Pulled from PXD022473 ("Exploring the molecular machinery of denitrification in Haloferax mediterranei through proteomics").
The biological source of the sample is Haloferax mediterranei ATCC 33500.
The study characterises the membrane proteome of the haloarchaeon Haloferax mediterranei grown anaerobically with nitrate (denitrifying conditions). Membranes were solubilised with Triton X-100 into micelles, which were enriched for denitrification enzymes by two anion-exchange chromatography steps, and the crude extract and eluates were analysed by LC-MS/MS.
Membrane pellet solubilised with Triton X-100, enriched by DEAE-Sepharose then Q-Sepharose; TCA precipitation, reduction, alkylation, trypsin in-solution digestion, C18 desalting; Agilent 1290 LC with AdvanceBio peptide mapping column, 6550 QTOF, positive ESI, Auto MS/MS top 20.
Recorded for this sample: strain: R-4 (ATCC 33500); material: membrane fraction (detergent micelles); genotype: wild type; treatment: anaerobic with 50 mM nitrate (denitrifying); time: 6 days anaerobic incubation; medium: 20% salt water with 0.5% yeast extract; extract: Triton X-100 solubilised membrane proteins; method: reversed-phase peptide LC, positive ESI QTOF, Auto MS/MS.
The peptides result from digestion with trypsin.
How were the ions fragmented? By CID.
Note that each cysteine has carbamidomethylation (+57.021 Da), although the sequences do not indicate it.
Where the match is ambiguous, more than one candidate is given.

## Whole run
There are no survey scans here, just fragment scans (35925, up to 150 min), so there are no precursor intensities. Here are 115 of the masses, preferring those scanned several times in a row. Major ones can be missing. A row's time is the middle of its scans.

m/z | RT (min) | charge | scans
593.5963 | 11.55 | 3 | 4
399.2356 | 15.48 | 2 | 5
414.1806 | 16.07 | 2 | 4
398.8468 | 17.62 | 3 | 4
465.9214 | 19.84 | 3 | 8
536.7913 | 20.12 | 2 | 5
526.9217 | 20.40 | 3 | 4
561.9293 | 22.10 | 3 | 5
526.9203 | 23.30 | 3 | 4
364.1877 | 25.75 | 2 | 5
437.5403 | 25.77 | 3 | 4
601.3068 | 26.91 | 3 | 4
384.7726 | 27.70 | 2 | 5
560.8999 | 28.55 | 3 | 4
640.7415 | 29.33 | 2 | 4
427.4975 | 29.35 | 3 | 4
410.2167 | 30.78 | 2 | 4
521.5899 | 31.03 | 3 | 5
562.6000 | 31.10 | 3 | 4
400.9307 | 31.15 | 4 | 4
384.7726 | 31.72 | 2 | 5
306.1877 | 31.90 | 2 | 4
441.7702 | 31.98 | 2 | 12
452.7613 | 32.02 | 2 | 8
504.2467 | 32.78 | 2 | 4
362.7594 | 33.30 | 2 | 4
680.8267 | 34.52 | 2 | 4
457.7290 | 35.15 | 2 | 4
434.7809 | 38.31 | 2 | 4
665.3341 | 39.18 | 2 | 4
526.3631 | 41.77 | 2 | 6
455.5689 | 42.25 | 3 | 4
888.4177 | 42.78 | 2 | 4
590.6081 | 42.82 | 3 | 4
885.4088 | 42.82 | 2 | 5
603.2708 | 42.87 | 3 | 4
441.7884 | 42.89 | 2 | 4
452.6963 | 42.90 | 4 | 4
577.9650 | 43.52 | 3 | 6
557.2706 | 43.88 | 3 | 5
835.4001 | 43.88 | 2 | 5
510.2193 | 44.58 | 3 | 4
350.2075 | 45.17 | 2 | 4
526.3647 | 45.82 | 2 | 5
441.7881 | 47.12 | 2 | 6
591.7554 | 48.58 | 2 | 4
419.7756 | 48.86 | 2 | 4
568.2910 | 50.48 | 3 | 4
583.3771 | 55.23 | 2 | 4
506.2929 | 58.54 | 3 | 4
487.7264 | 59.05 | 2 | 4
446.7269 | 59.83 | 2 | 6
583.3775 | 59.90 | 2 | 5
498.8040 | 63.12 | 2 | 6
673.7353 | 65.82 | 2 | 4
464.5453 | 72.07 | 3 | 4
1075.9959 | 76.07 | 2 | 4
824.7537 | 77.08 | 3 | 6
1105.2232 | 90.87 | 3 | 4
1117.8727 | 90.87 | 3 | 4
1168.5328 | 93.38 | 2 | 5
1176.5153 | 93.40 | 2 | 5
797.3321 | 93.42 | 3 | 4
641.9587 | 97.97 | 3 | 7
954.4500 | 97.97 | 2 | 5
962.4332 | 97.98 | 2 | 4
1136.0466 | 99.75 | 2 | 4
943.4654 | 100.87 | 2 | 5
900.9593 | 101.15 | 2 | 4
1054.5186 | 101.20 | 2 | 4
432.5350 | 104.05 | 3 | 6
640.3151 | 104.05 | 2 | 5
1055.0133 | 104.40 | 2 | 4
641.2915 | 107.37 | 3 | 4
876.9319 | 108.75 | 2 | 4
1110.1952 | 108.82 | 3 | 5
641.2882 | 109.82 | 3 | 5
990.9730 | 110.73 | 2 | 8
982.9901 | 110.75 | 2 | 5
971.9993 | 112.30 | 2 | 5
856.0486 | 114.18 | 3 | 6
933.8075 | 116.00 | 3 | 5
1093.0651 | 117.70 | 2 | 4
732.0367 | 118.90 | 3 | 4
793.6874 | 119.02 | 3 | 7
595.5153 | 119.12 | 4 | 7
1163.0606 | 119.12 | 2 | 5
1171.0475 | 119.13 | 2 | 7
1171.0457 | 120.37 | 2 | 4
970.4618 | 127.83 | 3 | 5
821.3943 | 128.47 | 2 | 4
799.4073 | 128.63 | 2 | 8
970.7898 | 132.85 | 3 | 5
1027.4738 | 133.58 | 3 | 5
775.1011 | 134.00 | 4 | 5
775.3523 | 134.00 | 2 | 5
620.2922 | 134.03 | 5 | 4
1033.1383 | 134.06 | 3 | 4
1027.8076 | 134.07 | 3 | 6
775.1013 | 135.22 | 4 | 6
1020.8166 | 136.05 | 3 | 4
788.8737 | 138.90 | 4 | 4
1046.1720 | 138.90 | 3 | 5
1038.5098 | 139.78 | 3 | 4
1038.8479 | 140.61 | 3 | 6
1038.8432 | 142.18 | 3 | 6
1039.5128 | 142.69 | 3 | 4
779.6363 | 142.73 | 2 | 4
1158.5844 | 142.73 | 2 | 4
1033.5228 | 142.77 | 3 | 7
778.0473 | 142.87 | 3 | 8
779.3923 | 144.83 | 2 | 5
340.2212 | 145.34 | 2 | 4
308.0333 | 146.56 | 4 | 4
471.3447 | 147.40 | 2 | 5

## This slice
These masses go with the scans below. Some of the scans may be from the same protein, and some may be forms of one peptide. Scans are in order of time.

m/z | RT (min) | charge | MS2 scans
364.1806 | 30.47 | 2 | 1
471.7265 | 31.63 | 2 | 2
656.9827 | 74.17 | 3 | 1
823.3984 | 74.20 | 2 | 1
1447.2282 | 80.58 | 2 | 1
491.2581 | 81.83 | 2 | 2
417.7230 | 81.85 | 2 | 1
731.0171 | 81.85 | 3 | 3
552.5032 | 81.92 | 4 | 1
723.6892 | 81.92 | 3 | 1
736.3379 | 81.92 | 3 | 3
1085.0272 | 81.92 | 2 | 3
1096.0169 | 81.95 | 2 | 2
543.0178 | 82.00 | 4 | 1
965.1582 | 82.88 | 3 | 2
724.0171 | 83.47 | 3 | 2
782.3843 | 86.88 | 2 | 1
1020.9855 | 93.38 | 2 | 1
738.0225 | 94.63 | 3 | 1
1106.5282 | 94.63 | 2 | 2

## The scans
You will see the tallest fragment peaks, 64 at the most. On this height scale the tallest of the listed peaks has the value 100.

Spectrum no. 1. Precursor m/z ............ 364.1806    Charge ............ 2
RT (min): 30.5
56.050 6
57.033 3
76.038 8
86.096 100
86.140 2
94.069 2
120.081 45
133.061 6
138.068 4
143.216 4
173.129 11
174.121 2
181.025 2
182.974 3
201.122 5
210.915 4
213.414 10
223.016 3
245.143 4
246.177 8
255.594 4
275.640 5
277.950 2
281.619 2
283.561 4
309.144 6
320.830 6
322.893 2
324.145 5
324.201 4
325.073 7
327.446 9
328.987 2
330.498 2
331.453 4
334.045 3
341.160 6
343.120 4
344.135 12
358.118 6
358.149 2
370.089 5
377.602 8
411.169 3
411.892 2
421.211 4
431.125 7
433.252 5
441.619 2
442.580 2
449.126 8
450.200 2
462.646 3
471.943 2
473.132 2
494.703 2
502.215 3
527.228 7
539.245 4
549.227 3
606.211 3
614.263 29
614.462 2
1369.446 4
Plausible peptides:
  LSWHAGG, good, 95%
From: C4-dicarboxylate ABC transporter substrate-binding protein (imp, I3R8S8)
Fragment matches: {"76.038": "y1", "133.061": "y2", "341.160": "y4", "527.228": "y5", "614.263": "y6", "201.122": "b2", "173.129": "a2", "86.096": "L/I immonium"}

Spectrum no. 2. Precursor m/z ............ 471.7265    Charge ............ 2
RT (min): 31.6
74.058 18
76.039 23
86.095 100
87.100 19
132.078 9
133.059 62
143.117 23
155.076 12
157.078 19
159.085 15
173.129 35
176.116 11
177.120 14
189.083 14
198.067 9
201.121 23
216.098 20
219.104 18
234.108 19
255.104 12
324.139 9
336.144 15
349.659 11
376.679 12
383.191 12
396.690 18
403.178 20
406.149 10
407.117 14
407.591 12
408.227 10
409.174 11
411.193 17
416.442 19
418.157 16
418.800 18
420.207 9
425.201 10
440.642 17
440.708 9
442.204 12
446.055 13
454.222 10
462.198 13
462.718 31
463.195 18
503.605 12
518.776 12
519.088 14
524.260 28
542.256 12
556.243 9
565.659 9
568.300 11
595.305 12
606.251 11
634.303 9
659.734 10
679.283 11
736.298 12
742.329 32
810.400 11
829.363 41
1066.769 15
Relative to scan 1, the neutral mass is about 215.09 Da heavier. Shared peaks include that scan's b2, y1 and y2. Shifted by that mass: scan 1's y4 to 556.243 (y7 here), y5 to 742.329 (y8 here), y6 to 829.363 (y9 here).
Plausible peptides:
  LSWHAGGTGG, firm, 99%
From: C4-dicarboxylate ABC transporter substrate-binding protein (imp, I3R8S8)
Fragment matches: {"76.039": "y1", "133.059": "y2", "234.108": "y3", "556.243": "y7", "742.329": "y8", "829.363": "y9", "201.121": "b2", "524.260": "b4", "595.305": "b5", "810.400": "b8", "216.098": "y3-H2O", "634.303": "b6-H2O", "396.690": "b8-H2O(2+)", "425.201": "b9-H2O(2+)", "173.129": "a2", "462.718": "precursor-H2O(2+)", "86.095": "L/I immonium"}

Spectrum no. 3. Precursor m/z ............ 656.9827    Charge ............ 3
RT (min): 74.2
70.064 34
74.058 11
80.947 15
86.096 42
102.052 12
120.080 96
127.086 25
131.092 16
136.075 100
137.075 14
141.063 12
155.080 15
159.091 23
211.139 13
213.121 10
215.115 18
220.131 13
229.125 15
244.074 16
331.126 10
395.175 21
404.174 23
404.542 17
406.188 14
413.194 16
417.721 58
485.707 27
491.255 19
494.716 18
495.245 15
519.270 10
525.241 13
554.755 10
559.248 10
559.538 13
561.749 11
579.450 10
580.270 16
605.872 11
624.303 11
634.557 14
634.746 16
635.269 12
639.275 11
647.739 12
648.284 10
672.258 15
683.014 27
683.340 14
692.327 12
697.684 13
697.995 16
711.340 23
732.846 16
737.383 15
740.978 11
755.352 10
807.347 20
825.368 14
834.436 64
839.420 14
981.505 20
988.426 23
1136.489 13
Plausible peptides:
  WHAGGTGGTYFPLSNEFK, good, 90%
From: C4-dicarboxylate ABC transporter substrate-binding protein (imp, I3R8S8)
Fragment matches: {"624.303": "y5", "737.383": "y6", "834.436": "y7", "417.721": "y7(2+)", "981.505": "y8", "491.255": "y8(2+)", "825.368": "b9", "988.426": "b10", "494.716": "b10(2+)", "807.347": "b9-H2O", "485.707": "b10-H2O(2+)", "559.248": "b11-H2O(2+)", "331.126": "int SNE", "70.064": "P immonium", "86.096": "L/I immonium", "120.080": "F immonium", "136.075": "Y immonium", "159.091": "W immonium"}

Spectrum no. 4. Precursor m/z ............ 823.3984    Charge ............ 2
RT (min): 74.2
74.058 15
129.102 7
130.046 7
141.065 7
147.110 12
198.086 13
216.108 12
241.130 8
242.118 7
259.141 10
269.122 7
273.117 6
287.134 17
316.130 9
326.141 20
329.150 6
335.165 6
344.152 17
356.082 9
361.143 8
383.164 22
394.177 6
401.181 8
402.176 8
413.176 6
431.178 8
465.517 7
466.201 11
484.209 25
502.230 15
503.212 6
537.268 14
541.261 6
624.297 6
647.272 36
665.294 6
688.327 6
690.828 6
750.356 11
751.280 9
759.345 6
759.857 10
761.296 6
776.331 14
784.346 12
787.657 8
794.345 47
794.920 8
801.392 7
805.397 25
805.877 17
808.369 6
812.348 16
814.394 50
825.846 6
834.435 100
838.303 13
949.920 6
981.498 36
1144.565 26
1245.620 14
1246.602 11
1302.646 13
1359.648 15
Relative to scan 3, this peptide measures about 323.14 Da lighter. The peaks in common include that scan's y5, y7 and y8. Moved by the same mass: that scan's b9 to 502.230 (b7 here), b10 to 665.294 (b8 here).
Plausible peptides:
  AGGTGGTYFPLSNEFK, firm, 99%
From: C4-dicarboxylate ABC transporter substrate-binding protein (imp, I3R8S8)
Fragment matches: {"147.110": "y1", "537.268": "y4", "624.297": "y5", "834.435": "y7", "981.498": "y8", "1144.565": "y9", "1245.620": "y10", "1302.646": "y11", "1359.648": "y12", "287.134": "b4", "344.152": "b5", "401.181": "b6", "502.230": "b7", "665.294": "b8", "812.348": "b9", "129.102": "y1-H2O", "750.356": "y14-H2O(2+)", "269.122": "b4-H2O", "326.141": "b5-H2O", "383.164": "b6-H2O", "484.209": "b7-H2O", "647.272": "b8-H2O", "794.345": "b9-H2O", "259.141": "a4", "814.394": "precursor-H2O(2+)", "273.117": "int GGTG", "541.261": "int PLSNE", "688.327": "int PLSNEF"}

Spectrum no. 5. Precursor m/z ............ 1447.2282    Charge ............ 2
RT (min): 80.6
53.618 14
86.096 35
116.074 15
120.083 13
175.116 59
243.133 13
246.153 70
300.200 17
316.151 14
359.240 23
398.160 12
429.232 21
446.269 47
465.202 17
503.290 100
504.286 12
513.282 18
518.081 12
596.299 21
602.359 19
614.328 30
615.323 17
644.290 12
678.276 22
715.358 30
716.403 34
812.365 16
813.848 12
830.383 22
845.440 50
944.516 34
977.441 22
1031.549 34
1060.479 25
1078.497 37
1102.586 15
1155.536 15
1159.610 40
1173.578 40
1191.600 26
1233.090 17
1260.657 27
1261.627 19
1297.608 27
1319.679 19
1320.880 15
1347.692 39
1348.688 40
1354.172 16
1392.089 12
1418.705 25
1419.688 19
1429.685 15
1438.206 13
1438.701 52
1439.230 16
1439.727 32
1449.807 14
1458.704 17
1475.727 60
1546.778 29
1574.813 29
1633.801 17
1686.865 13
Plausible peptides:
  SVIEGQTDFTIQVQSTGASVENVGSLAR, firm, 99%
From: C4-dicarboxylate ABC transporter substrate-binding protein (imp, I3R8S8)
Fragment matches: {"175.116": "y1", "246.153": "y2", "359.240": "y3", "446.269": "y4", "503.290": "y5", "602.359": "y6", "716.403": "y7", "845.440": "y8", "944.516": "y9", "1031.549": "y10", "1102.586": "y11", "1159.610": "y12", "1260.657": "y13", "1347.692": "y14", "1475.727": "y15", "1574.813": "y16", "1233.090": "y24(2+)", "1297.608": "y25(2+)", "1354.172": "y26(2+)", "429.232": "b4", "715.358": "b7", "830.383": "b8", "977.441": "b9", "1078.497": "b10", "1191.600": "b11", "1418.705": "b13", "1546.778": "b14", "1633.801": "b15", "1458.704": "y15-NH3", "596.299": "b6-H2O", "812.365": "b8-H2O", "1060.479": "b10-H2O", "1173.578": "b11-H2O", "1438.206": "precursor-H2O(2+)", "1438.701": "precursor-NH3(2+)", "243.133": "int IE", "316.151": "int SVE", "86.096": "L/I immonium", "120.083": "F immonium", "1348.688": "y14 13C"}

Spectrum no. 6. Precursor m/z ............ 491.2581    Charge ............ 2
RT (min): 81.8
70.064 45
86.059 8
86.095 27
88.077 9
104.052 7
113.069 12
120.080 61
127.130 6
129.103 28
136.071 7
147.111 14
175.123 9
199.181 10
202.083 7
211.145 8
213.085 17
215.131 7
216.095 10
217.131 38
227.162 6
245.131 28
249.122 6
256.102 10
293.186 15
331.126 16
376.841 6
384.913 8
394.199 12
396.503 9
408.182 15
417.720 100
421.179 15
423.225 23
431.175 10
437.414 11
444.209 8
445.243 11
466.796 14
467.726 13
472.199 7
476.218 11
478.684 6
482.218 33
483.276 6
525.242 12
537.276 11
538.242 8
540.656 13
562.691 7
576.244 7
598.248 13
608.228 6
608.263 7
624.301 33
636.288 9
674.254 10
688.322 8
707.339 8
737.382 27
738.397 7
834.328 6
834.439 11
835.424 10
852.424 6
Against scan 4, the neutral mass is about 664.28 Da lighter. The peaks in common include scan 4's y1, y4, y5 and y7.
Plausible peptides:
  FPLSNEFK, firm, 99%
From: C4-dicarboxylate ABC transporter substrate-binding protein (imp, I3R8S8)
Fragment matches: {"147.111": "y1", "423.225": "y3", "537.276": "y4", "624.301": "y5", "737.382": "y6", "834.439": "y7", "417.720": "y7(2+)", "245.131": "b2", "445.243": "b4", "688.322": "b6", "129.103": "y1-H2O", "217.131": "a2", "202.083": "int SN", "211.145": "int PL", "331.126": "int SNE", "444.209": "int LSNE", "70.064": "P immonium", "86.095": "L/I immonium", "120.080": "F immonium"}

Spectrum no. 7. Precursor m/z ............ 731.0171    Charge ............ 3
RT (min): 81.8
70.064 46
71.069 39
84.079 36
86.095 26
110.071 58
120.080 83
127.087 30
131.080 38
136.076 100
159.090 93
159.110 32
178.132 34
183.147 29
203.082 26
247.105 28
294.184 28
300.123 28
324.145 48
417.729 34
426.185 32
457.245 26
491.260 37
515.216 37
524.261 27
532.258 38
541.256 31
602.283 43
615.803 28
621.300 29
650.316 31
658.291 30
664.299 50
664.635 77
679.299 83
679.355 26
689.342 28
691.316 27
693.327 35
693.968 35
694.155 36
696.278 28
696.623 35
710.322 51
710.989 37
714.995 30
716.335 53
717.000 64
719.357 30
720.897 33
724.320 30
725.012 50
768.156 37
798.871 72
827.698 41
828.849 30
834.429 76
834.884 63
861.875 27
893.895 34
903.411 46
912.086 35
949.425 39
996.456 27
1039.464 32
Plausible peptides: unassigned

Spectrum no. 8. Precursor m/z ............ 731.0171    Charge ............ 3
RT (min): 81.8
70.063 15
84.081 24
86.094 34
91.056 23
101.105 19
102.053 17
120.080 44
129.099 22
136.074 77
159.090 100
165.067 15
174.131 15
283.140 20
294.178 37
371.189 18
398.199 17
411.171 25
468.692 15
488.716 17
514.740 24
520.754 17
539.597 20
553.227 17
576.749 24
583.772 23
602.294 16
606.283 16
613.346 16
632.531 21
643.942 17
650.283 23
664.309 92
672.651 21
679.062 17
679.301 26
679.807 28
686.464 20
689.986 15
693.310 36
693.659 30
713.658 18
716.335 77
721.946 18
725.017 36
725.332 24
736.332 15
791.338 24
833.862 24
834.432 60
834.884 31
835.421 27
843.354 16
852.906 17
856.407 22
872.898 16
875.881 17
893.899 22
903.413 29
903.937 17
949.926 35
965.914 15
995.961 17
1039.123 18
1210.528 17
Plausible peptides: no reliable match

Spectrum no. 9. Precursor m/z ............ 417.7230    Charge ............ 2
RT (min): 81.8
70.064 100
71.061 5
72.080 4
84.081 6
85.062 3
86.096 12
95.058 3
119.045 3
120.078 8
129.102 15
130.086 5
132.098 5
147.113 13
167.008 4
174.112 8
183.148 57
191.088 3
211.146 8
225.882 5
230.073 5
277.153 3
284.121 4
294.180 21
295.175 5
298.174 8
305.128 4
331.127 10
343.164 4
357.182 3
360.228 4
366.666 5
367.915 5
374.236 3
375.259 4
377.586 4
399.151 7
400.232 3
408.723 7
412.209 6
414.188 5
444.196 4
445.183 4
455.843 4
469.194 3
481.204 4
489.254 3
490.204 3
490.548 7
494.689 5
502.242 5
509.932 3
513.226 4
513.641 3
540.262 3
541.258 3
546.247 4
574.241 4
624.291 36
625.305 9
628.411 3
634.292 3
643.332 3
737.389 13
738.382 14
Compared with scan 6, this peptide measures about 147.07 Da lighter. Shared peaks include scan 6's y1, y5 and y6. Moved by the same mass: scan 6's b4 to 298.174 (b3 here), b6 to 541.258 (b5 here).
Plausible peptides:
  PLSNEFK, good, 90%
From: C4-dicarboxylate ABC transporter substrate-binding protein (imp, I3R8S8)
Fragment matches: {"147.113": "y1", "294.180": "y2", "624.291": "y5", "737.389": "y6", "211.146": "b2", "298.174": "b3", "541.258": "b5", "129.102": "y1-H2O", "130.086": "y1-NH3", "277.153": "y2-NH3", "183.148": "a2", "408.723": "precursor-H2O(2+)", "331.127": "int SNE", "70.064": "P immonium", "84.081": "K-NH3 immonium", "86.096": "L/I immonium"}

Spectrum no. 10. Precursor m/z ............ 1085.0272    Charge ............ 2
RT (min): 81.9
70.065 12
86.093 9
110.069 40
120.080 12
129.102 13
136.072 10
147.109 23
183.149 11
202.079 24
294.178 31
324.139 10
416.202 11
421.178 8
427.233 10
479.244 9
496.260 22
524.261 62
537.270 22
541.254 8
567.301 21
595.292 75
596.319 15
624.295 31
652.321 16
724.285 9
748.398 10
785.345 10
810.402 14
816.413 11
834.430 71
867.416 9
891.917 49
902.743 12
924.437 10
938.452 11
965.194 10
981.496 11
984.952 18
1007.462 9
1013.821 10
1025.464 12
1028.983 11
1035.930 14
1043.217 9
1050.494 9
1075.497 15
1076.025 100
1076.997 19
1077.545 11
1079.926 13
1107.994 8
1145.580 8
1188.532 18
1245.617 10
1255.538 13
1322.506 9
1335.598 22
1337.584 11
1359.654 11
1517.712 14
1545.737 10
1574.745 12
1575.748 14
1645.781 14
Relative to scan 3, the neutral mass is about 200.11 Da heavier. Shared peaks include that scan's y5, y7 and y8. Shifted by that mass: scan 3's b9 to 1025.464 (b11 here), b10 to 1188.532 (b12 here).
Plausible peptides:
  LSWHAGGTGGTYFPLSNEFK, firm, 99%
From: C4-dicarboxylate ABC transporter substrate-binding protein (imp, I3R8S8)
Fragment matches: {"147.109": "y1", "294.178": "y2", "537.270": "y4", "624.295": "y5", "834.430": "y7", "981.496": "y8", "1245.617": "y10", "1359.654": "y12", "1517.712": "y14", "1574.745": "y15", "1645.781": "y16", "891.917": "y17(2+)", "984.952": "y18(2+)", "524.261": "b4", "595.292": "b5", "652.321": "b6", "810.402": "b8", "867.416": "b9", "924.437": "b10", "1025.464": "b11", "1188.532": "b12", "1335.598": "b13", "1545.737": "b15", "938.452": "b18(2+)", "129.102": "y1-H2O", "816.413": "y7-H2O", "1007.462": "b11-H2O", "496.260": "a4", "567.301": "a5", "1076.025": "precursor-H2O(2+)", "202.079": "int SN", "70.065": "P immonium", "86.093": "L/I immonium", "110.069": "H immonium", "120.080": "F immonium", "136.072": "Y immonium", "1575.748": "y15 13C"}

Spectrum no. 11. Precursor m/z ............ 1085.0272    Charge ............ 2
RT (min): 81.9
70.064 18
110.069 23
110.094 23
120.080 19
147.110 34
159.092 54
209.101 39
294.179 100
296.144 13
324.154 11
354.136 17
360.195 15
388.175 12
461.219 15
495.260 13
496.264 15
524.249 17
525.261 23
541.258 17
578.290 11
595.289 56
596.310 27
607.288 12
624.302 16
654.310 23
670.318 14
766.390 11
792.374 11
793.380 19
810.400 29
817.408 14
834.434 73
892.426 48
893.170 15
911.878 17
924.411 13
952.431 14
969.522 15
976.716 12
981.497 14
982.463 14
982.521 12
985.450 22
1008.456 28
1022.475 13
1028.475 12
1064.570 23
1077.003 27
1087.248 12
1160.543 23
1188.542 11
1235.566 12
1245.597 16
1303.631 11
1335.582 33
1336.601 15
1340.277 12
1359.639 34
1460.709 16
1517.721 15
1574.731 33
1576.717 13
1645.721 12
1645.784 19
Same precursor as scan 10 and at about the same time. Shared peaks include that scan's y5, y7, y8, y10, y12, y14, y15 and y16.
Plausible peptides:
  LSWHAGGTGGTYFPLSNEFK, firm, 99%
From: C4-dicarboxylate ABC transporter substrate-binding protein (imp, I3R8S8)
Fragment matches: {"147.110": "y1", "294.179": "y2", "624.302": "y5", "834.434": "y7", "981.497": "y8", "1245.597": "y10", "1359.639": "y12", "1460.709": "y13", "1517.721": "y14", "1574.731": "y15", "1645.784": "y16", "1028.475": "y19(2+)", "524.249": "b4", "595.289": "b5", "810.400": "b8", "924.411": "b10", "1188.542": "b12", "1335.582": "b13", "817.408": "y7-NH3", "792.374": "b8-H2O", "496.264": "a4", "1160.543": "a12", "209.101": "int HA", "541.258": "int PLSNE", "70.064": "P immonium", "110.069": "H immonium", "120.080": "F immonium", "159.092": "W immonium"}

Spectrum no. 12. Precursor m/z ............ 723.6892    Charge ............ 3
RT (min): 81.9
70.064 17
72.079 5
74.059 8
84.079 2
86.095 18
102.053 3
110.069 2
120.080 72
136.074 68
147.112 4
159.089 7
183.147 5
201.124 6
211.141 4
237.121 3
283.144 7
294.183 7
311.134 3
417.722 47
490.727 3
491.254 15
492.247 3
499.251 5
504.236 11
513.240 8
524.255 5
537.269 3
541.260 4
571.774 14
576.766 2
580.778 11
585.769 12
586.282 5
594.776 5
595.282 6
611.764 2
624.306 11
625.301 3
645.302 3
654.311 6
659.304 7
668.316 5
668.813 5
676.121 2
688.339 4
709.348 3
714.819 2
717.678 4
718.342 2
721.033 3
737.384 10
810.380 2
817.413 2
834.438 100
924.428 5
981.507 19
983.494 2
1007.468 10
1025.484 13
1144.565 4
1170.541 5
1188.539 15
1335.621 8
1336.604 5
The same neutral mass as scan 10, at another charge and at about the same time. Recurring here: that scan's b12, b13, y1, y2, y4, y5, y7 and y8.
Plausible peptides:
  LSWHAGGTGGTYFPLSNEFK, firm, 99%
From: C4-dicarboxylate ABC transporter substrate-binding protein (imp, I3R8S8)
Fragment matches: {"147.112": "y1", "294.183": "y2", "537.269": "y4", "624.306": "y5", "737.384": "y6", "834.438": "y7", "417.722": "y7(2+)", "981.507": "y8", "491.254": "y8(2+)", "1144.565": "y9", "201.124": "b2", "524.255": "b4", "709.348": "b7", "810.380": "b8", "924.428": "b10", "1025.484": "b11", "513.240": "b11(2+)", "1188.539": "b12", "594.776": "b12(2+)", "1335.621": "b13", "668.316": "b13(2+)", "817.413": "y7-NH3", "1007.468": "b11-H2O", "504.236": "b11-H2O(2+)", "1170.541": "b12-H2O", "585.769": "b12-H2O(2+)", "659.304": "b13-H2O(2+)", "717.678": "precursor-H2O(3+)", "541.260": "int PLSNE", "70.064": "P immonium", "86.095": "L/I immonium", "110.069": "H immonium", "120.080": "F immonium", "136.074": "Y immonium", "595.282": "b12(2+) 13C", "668.813": "b13(2+) 13C"}

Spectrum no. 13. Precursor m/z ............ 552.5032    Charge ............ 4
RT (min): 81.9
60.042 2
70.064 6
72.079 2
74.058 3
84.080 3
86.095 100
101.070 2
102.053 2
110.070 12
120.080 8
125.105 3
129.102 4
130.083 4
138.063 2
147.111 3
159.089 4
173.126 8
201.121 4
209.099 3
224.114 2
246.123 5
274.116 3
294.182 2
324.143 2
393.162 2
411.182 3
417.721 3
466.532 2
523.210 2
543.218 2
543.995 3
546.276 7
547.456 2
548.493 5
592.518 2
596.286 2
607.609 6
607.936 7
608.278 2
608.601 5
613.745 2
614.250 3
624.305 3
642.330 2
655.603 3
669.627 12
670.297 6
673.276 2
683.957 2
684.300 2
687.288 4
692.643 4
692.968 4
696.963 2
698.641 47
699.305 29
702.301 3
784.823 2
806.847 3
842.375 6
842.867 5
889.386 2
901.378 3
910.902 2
Plausible peptides: unknown

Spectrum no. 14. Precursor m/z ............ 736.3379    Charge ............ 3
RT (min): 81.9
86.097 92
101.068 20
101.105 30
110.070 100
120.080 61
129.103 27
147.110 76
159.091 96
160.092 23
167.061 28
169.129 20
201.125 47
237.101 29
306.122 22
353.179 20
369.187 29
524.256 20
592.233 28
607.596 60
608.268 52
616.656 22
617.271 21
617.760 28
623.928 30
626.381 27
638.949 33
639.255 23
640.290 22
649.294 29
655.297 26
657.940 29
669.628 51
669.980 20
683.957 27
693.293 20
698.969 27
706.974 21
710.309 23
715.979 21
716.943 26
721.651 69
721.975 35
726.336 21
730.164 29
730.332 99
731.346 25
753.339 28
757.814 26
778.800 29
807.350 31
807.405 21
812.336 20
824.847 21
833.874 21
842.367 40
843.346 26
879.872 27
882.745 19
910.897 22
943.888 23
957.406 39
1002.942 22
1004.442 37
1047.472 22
Plausible peptides: unknown

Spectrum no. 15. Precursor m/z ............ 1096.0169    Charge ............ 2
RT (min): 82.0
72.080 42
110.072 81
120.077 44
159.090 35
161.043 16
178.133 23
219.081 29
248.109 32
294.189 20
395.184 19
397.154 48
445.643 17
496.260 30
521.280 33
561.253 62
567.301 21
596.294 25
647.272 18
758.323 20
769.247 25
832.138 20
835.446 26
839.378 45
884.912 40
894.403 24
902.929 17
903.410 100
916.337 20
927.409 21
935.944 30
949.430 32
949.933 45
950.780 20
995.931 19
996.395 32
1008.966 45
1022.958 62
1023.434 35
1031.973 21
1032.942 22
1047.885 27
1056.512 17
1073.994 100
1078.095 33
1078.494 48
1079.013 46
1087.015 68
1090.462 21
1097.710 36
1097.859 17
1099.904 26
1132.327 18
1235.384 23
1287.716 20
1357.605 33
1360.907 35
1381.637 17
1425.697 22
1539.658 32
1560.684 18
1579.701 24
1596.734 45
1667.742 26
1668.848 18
Plausible peptides: unknown

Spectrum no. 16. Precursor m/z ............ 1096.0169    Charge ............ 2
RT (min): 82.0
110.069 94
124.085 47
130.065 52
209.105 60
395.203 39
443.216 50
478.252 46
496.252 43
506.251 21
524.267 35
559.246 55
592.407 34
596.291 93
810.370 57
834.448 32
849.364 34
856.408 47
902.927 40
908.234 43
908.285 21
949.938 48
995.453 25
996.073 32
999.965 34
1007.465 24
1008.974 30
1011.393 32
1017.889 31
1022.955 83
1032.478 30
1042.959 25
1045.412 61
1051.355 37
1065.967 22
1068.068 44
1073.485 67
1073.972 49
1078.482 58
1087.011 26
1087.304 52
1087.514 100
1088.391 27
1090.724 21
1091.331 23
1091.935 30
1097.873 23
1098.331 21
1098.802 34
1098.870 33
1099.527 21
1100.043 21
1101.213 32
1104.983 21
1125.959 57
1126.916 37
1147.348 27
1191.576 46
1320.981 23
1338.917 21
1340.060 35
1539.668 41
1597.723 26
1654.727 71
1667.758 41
Plausible peptides:
  LSWHAGGTGGTYFPLSNEFK with a sodium ion in place of a proton (+21.982 Da) (unlocalised), tentative, 40%
From: C4-dicarboxylate ABC transporter substrate-binding protein (imp, I3R8S8), if the peptide is right
Fragment matches: {"559.246": "y4", "856.408": "y7", "1667.758": "y16", "902.927": "y17(2+)", "524.267": "b4", "810.370": "b8", "1022.955": "b19(2+)", "506.251": "b4-H2O", "1007.465": "b11-H2O", "1087.011": "precursor-H2O(2+)", "1087.514": "precursor-NH3(2+)", "110.069": "H immonium"}

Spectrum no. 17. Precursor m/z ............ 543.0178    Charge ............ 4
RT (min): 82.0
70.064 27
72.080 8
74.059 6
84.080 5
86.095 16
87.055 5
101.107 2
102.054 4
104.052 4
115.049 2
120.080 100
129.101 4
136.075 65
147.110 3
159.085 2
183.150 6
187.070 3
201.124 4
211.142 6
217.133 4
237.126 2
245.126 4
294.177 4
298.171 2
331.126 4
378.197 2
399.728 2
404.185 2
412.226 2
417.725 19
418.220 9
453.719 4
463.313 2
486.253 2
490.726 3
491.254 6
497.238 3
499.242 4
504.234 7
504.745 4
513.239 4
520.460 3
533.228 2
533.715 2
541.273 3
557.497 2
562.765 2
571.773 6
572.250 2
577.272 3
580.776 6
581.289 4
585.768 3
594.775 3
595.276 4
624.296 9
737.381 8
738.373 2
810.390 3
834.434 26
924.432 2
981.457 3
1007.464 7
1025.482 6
The same neutral mass as scan 10, at another charge and at about the same time. The peaks in common include scan 10's b8, b10, b11, y2, y5 and y7.
Plausible peptides:
  LSWHAGGTGGTYFPLSNEFK, firm, 99%
From: C4-dicarboxylate ABC transporter substrate-binding protein (imp, I3R8S8)
Fragment matches: {"74.059": "y1(2+)", "294.177": "y2", "624.296": "y5", "737.381": "y6", "834.434": "y7", "417.725": "y7(2+)", "491.254": "y8(2+)", "201.124": "b2", "810.390": "b8", "924.432": "b10", "1025.482": "b11", "513.239": "b11(2+)", "594.775": "b12(2+)", "129.101": "y1-H2O", "453.719": "b10-H2O(2+)", "1007.464": "b11-H2O", "504.234": "b11-H2O(2+)", "585.768": "b12-H2O(2+)", "115.049": "int GG", "183.150": "int PL-CO", "211.142": "int PL", "217.133": "int FP-CO", "245.126": "int FP", "331.126": "int SNE", "70.064": "P immonium", "84.080": "K-NH3 immonium", "86.095": "L/I immonium", "87.055": "N immonium", "101.107": "K immonium", "102.054": "E immonium", "120.080": "F immonium", "136.075": "Y immonium"}

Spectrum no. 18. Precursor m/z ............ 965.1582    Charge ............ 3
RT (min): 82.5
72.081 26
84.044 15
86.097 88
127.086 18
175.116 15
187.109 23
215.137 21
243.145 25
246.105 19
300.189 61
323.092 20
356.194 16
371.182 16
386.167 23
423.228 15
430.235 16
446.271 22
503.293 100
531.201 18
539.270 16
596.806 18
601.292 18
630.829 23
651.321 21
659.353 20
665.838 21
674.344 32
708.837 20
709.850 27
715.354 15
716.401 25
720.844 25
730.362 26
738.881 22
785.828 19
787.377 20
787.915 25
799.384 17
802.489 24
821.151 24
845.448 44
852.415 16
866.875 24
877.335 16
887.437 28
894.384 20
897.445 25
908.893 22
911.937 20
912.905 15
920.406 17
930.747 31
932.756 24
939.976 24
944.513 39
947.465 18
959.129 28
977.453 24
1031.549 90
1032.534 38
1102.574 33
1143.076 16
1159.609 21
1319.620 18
Same neutral mass as scan 5, in a different charge state, but 2 min later. Shared peaks include scan 5's y4, y5, y7, y8, y9, y10, y11 and y12.
Plausible peptides:
  SVIEGQTDFTIQVQSTGASVENVGSLAR, firm, 99%
From: C4-dicarboxylate ABC transporter substrate-binding protein (imp, I3R8S8)
Fragment matches: {"175.116": "y1", "446.271": "y4", "503.293": "y5", "716.401": "y7", "845.448": "y8", "423.228": "y8(2+)", "944.513": "y9", "1031.549": "y10", "1102.574": "y11", "1159.609": "y12", "630.829": "y13(2+)", "674.344": "y14(2+)", "787.915": "y16(2+)", "1032.534": "y20(2+)", "187.109": "b2", "300.189": "b3", "715.354": "b7", "977.453": "b9", "243.145": "y5-H2O(2+)", "665.838": "y14-NH3(2+)", "215.137": "int TI", "356.194": "int QVQ", "72.081": "V immonium", "84.044": "E-H2O immonium", "86.097": "L/I immonium"}

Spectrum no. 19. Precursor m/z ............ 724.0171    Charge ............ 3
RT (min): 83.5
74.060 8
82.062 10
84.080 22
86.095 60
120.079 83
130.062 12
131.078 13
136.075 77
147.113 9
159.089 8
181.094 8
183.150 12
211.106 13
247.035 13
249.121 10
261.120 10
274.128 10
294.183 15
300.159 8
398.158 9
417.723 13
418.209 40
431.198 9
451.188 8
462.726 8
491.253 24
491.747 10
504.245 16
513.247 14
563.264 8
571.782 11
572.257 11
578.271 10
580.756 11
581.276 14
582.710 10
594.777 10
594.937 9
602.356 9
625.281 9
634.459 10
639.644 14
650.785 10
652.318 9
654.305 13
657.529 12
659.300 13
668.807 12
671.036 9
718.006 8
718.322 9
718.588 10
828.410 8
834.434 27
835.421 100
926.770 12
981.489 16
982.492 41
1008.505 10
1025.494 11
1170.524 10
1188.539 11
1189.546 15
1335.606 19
Compared with scan 12, this peptide measures about 0.98 Da heavier. The peaks in common include that scan's b11, b11(2+), b12, b12(2+), b13, y1 and y2. Shifted by that mass, divided by the ion's charge: that scan's y5 to 625.281, y7 to 835.421, y7(2+) to 418.209, y8 to 982.492, y8(2+) to 491.747.
Plausible peptides:
  LSWHAGGTGGTYFPLSN[Deamidated]EFK, fair, 80%
From: C4-dicarboxylate ABC transporter substrate-binding protein (imp, I3R8S8), if the peptide is right
Fragment matches: {"147.113": "y1", "74.060": "y1(2+)", "294.183": "y2", "625.281": "y5", "835.421": "y7", "418.209": "y7(2+)", "982.492": "y8", "491.747": "y8(2+)", "652.318": "b6", "462.726": "b10(2+)", "1025.494": "b11", "513.247": "b11(2+)", "1188.539": "b12", "594.777": "b12(2+)", "1335.606": "b13", "261.120": "y4-NH3(2+)", "504.245": "b11-H2O(2+)", "1170.524": "b12-H2O", "659.300": "b13-H2O(2+)", "718.006": "precursor-H2O(3+)", "84.080": "K-NH3 immonium", "86.095": "L/I immonium", "120.079": "F immonium", "136.075": "Y immonium", "1189.546": "b12 13C"}

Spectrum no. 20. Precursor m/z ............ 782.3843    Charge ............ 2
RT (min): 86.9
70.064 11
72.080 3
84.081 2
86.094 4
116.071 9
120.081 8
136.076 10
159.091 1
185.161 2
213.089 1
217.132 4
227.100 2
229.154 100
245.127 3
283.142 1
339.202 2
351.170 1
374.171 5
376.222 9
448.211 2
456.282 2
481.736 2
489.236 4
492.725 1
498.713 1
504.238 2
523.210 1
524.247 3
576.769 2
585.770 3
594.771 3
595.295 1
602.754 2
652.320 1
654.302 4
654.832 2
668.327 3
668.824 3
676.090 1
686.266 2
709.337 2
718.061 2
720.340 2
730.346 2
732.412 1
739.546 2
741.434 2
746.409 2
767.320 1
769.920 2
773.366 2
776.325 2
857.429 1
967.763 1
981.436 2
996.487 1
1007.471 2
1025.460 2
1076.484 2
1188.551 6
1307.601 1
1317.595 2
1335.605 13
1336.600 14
Relative to scan 10, this peptide measures about 605.29 Da lighter. Shared peaks include scan 10's b5, b6 and b13.
Plausible peptides:
  LSWHAGGTGGTYFPL, good, 90%
From: C4-dicarboxylate ABC transporter substrate-binding protein (imp, I3R8S8)
Fragment matches: {"229.154": "y2", "376.222": "y3", "595.295": "b5", "652.320": "b6", "709.337": "b7", "594.771": "b12(2+)", "1335.605": "b13", "1007.471": "b11-H2O", "504.238": "b11-H2O(2+)", "585.770": "b12-H2O(2+)", "1317.595": "b13-H2O", "773.366": "precursor-H2O(2+)", "217.132": "int FP-CO", "245.127": "int FP", "70.064": "P immonium", "86.094": "L/I immonium", "120.081": "F immonium", "136.076": "Y immonium", "159.091": "W immonium", "1336.600": "b13 13C"}

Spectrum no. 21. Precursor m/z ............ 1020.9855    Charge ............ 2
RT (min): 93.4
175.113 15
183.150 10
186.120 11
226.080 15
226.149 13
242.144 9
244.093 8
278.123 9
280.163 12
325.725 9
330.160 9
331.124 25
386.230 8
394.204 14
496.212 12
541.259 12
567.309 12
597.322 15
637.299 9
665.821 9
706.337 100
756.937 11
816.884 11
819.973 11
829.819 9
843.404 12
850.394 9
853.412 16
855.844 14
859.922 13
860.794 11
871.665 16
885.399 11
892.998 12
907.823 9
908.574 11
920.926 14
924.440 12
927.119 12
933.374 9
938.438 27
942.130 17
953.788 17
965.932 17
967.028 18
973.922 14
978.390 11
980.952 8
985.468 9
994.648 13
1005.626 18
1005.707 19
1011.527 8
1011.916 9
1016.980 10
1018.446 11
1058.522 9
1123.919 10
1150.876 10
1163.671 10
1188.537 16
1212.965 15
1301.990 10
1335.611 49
Against scan 10, this peptide measures about 128.08 Da lighter. Recurring here: scan 10's b10, b12, b13 and b18(2+). Shifted by that mass, divided by the ion's charge: that scan's y5 to 496.212 (y4 here), y7 to 706.337 (y6 here), y8 to 853.412 (y7 here), y18(2+) to 920.926 (y17(2+) here).
Plausible peptides:
  LSWHAGGTGGTYFPLSNEF, fair, 75%
From: C4-dicarboxylate ABC transporter substrate-binding protein (imp, I3R8S8), if the peptide is right
Fragment matches: {"496.212": "y4", "706.337": "y6", "853.412": "y7", "920.926": "y17(2+)", "924.440": "b10", "1188.537": "b12", "1335.611": "b13", "816.884": "b16(2+)", "938.438": "b18(2+)", "331.124": "int SNE", "541.259": "int PLSNE"}

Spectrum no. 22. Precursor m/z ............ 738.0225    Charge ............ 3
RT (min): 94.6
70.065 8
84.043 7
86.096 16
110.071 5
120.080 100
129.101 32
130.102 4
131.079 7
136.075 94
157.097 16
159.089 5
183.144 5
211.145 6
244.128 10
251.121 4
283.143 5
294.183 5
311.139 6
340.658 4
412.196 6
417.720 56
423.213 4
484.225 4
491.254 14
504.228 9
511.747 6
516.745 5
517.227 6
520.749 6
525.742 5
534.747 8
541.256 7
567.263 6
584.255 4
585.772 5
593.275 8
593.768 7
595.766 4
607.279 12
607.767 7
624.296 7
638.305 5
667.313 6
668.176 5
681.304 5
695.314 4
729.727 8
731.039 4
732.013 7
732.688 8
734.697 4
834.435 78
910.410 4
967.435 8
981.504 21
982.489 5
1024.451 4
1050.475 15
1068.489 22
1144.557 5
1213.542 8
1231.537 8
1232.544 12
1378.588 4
Compared with scan 12, this peptide measures about 43.00 Da heavier. The peaks in common include that scan's y2, y5, y7, y7(2+), y8, y8(2+) and y9. Moved by the same mass, divided by the ion's charge: scan 12's b2 to 244.128, b4 to 567.263, b10 to 967.435, b11 to 1068.489, b11(2+) to 534.747.
Plausible peptides:
  [Carbamyl]-LSWHAGGTGGTYFPLSNEFK, good, 85%
From: C4-dicarboxylate ABC transporter substrate-binding protein (imp, I3R8S8)
Fragment matches: {"294.183": "y2", "624.296": "y5", "834.435": "y7", "417.720": "y7(2+)", "981.504": "y8", "491.254": "y8(2+)", "1144.557": "y9", "157.097": "b1", "244.128": "b2", "567.263": "b4", "638.305": "b5", "695.314": "b6", "910.410": "b9", "967.435": "b10", "484.225": "b10(2+)", "1068.489": "b11", "534.747": "b11(2+)", "1231.537": "b12", "607.279": "y5-NH3", "412.196": "b3-H2O", "1050.475": "b11-H2O", "525.742": "b11-H2O(2+)", "1213.542": "b12-H2O", "1024.451": "b19-H2O(2+)", "129.101": "a1", "732.013": "precursor-H2O(3+)", "211.145": "int PL", "283.143": "int YF-CO", "311.139": "int YF", "541.256": "int PLSNE", "70.065": "P immonium", "84.043": "E-H2O immonium", "86.096": "L/I immonium", "110.071": "H immonium", "120.080": "F immonium", "136.075": "Y immonium", "159.089": "W immonium", "1232.544": "b12 13C"}

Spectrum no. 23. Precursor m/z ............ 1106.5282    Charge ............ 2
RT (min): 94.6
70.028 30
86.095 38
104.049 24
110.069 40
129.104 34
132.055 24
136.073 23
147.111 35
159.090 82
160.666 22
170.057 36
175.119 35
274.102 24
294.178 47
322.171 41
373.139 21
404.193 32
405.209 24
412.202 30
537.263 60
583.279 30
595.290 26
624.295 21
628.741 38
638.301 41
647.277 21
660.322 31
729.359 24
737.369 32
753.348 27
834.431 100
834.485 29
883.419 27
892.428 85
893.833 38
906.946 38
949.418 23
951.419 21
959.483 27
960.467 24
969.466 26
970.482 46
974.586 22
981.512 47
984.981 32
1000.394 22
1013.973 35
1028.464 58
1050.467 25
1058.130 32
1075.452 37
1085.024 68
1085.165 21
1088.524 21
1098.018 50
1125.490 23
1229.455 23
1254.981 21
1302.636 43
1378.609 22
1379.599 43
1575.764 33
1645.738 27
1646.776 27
The same neutral mass as scan 22, in a different charge state and at about the same time. Recurring here: scan 22's b5, y2, y5, y7 and y8.
Plausible peptides:
  [Carbamyl]-LSWHAGGTGGTYFPLSNEFK, fair, 70%
From: C4-dicarboxylate ABC transporter substrate-binding protein (imp, I3R8S8), if the peptide is right
Fragment matches: {"147.111": "y1", "294.178": "y2", "537.263": "y4", "624.295": "y5", "737.369": "y6", "834.431": "y7", "981.512": "y8", "1302.636": "y11", "984.981": "y18(2+)", "1028.464": "y19(2+)", "638.301": "b5", "1378.609": "b13", "405.209": "y3-H2O", "883.419": "y17-NH3(2+)", "412.202": "b3-H2O", "949.418": "b10-H2O", "1050.467": "b11-H2O", "951.419": "b18-NH3(2+)", "129.104": "a1", "1098.018": "precursor-NH3(2+)", "86.095": "L/I immonium", "110.069": "H immonium", "136.073": "Y immonium", "159.090": "W immonium"}

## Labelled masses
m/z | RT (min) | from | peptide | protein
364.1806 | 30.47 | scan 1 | LSWHAGG | imp
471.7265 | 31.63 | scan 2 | LSWHAGGTGG | imp
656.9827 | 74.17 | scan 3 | WHAGGTGGTYFPLSNEFK | imp
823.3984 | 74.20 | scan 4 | AGGTGGTYFPLSNEFK | imp
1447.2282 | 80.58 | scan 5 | SVIEGQTDFTIQVQSTGASVENVGSLAR | imp
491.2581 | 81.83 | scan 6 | FPLSNEFK | imp
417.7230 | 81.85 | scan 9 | PLSNEFK | imp
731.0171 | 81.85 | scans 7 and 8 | unknown | -
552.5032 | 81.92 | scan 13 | unknown | -
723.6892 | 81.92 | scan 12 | LSWHAGGTGGTYFPLSNEFK | imp
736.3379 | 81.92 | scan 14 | unknown | -
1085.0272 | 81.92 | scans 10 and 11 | LSWHAGGTGGTYFPLSNEFK | imp
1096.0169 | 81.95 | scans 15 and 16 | LSWHAGGTGGTYFPLSNEFK plus a sodium ion in place of a proton (+21.982 Da), site not determined (only a guess) | imp, if the peptide is right
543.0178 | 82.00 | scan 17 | LSWHAGGTGGTYFPLSNEFK | imp
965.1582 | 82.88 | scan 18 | SVIEGQTDFTIQVQSTGASVENVGSLAR | imp
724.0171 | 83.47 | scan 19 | LSWHAGGTGGTYFPLSN[Deamidated]EFK (uncertain) | imp, if the peptide is right
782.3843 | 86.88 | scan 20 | LSWHAGGTGGTYFPL | imp
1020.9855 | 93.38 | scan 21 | LSWHAGGTGGTYFPLSNEF (uncertain) | imp, if the peptide is right
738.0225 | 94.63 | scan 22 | [Carbamyl]-LSWHAGGTGGTYFPLSNEFK | imp
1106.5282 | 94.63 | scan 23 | [Carbamyl]-LSWHAGGTGGTYFPLSNEFK (uncertain) | imp, if the peptide is right

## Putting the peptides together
- Scans 1, 2, 3, 4, 5, 6, 9, 10, 11, 12, 17, 18, 20 and 22: 9 peptides of C4-dicarboxylate ABC transporter substrate-binding protein (imp, I3R8S8). These scans cover residues 58-105 of its 336 residues. Scans 16, 19, 21 and 23 may belong here too.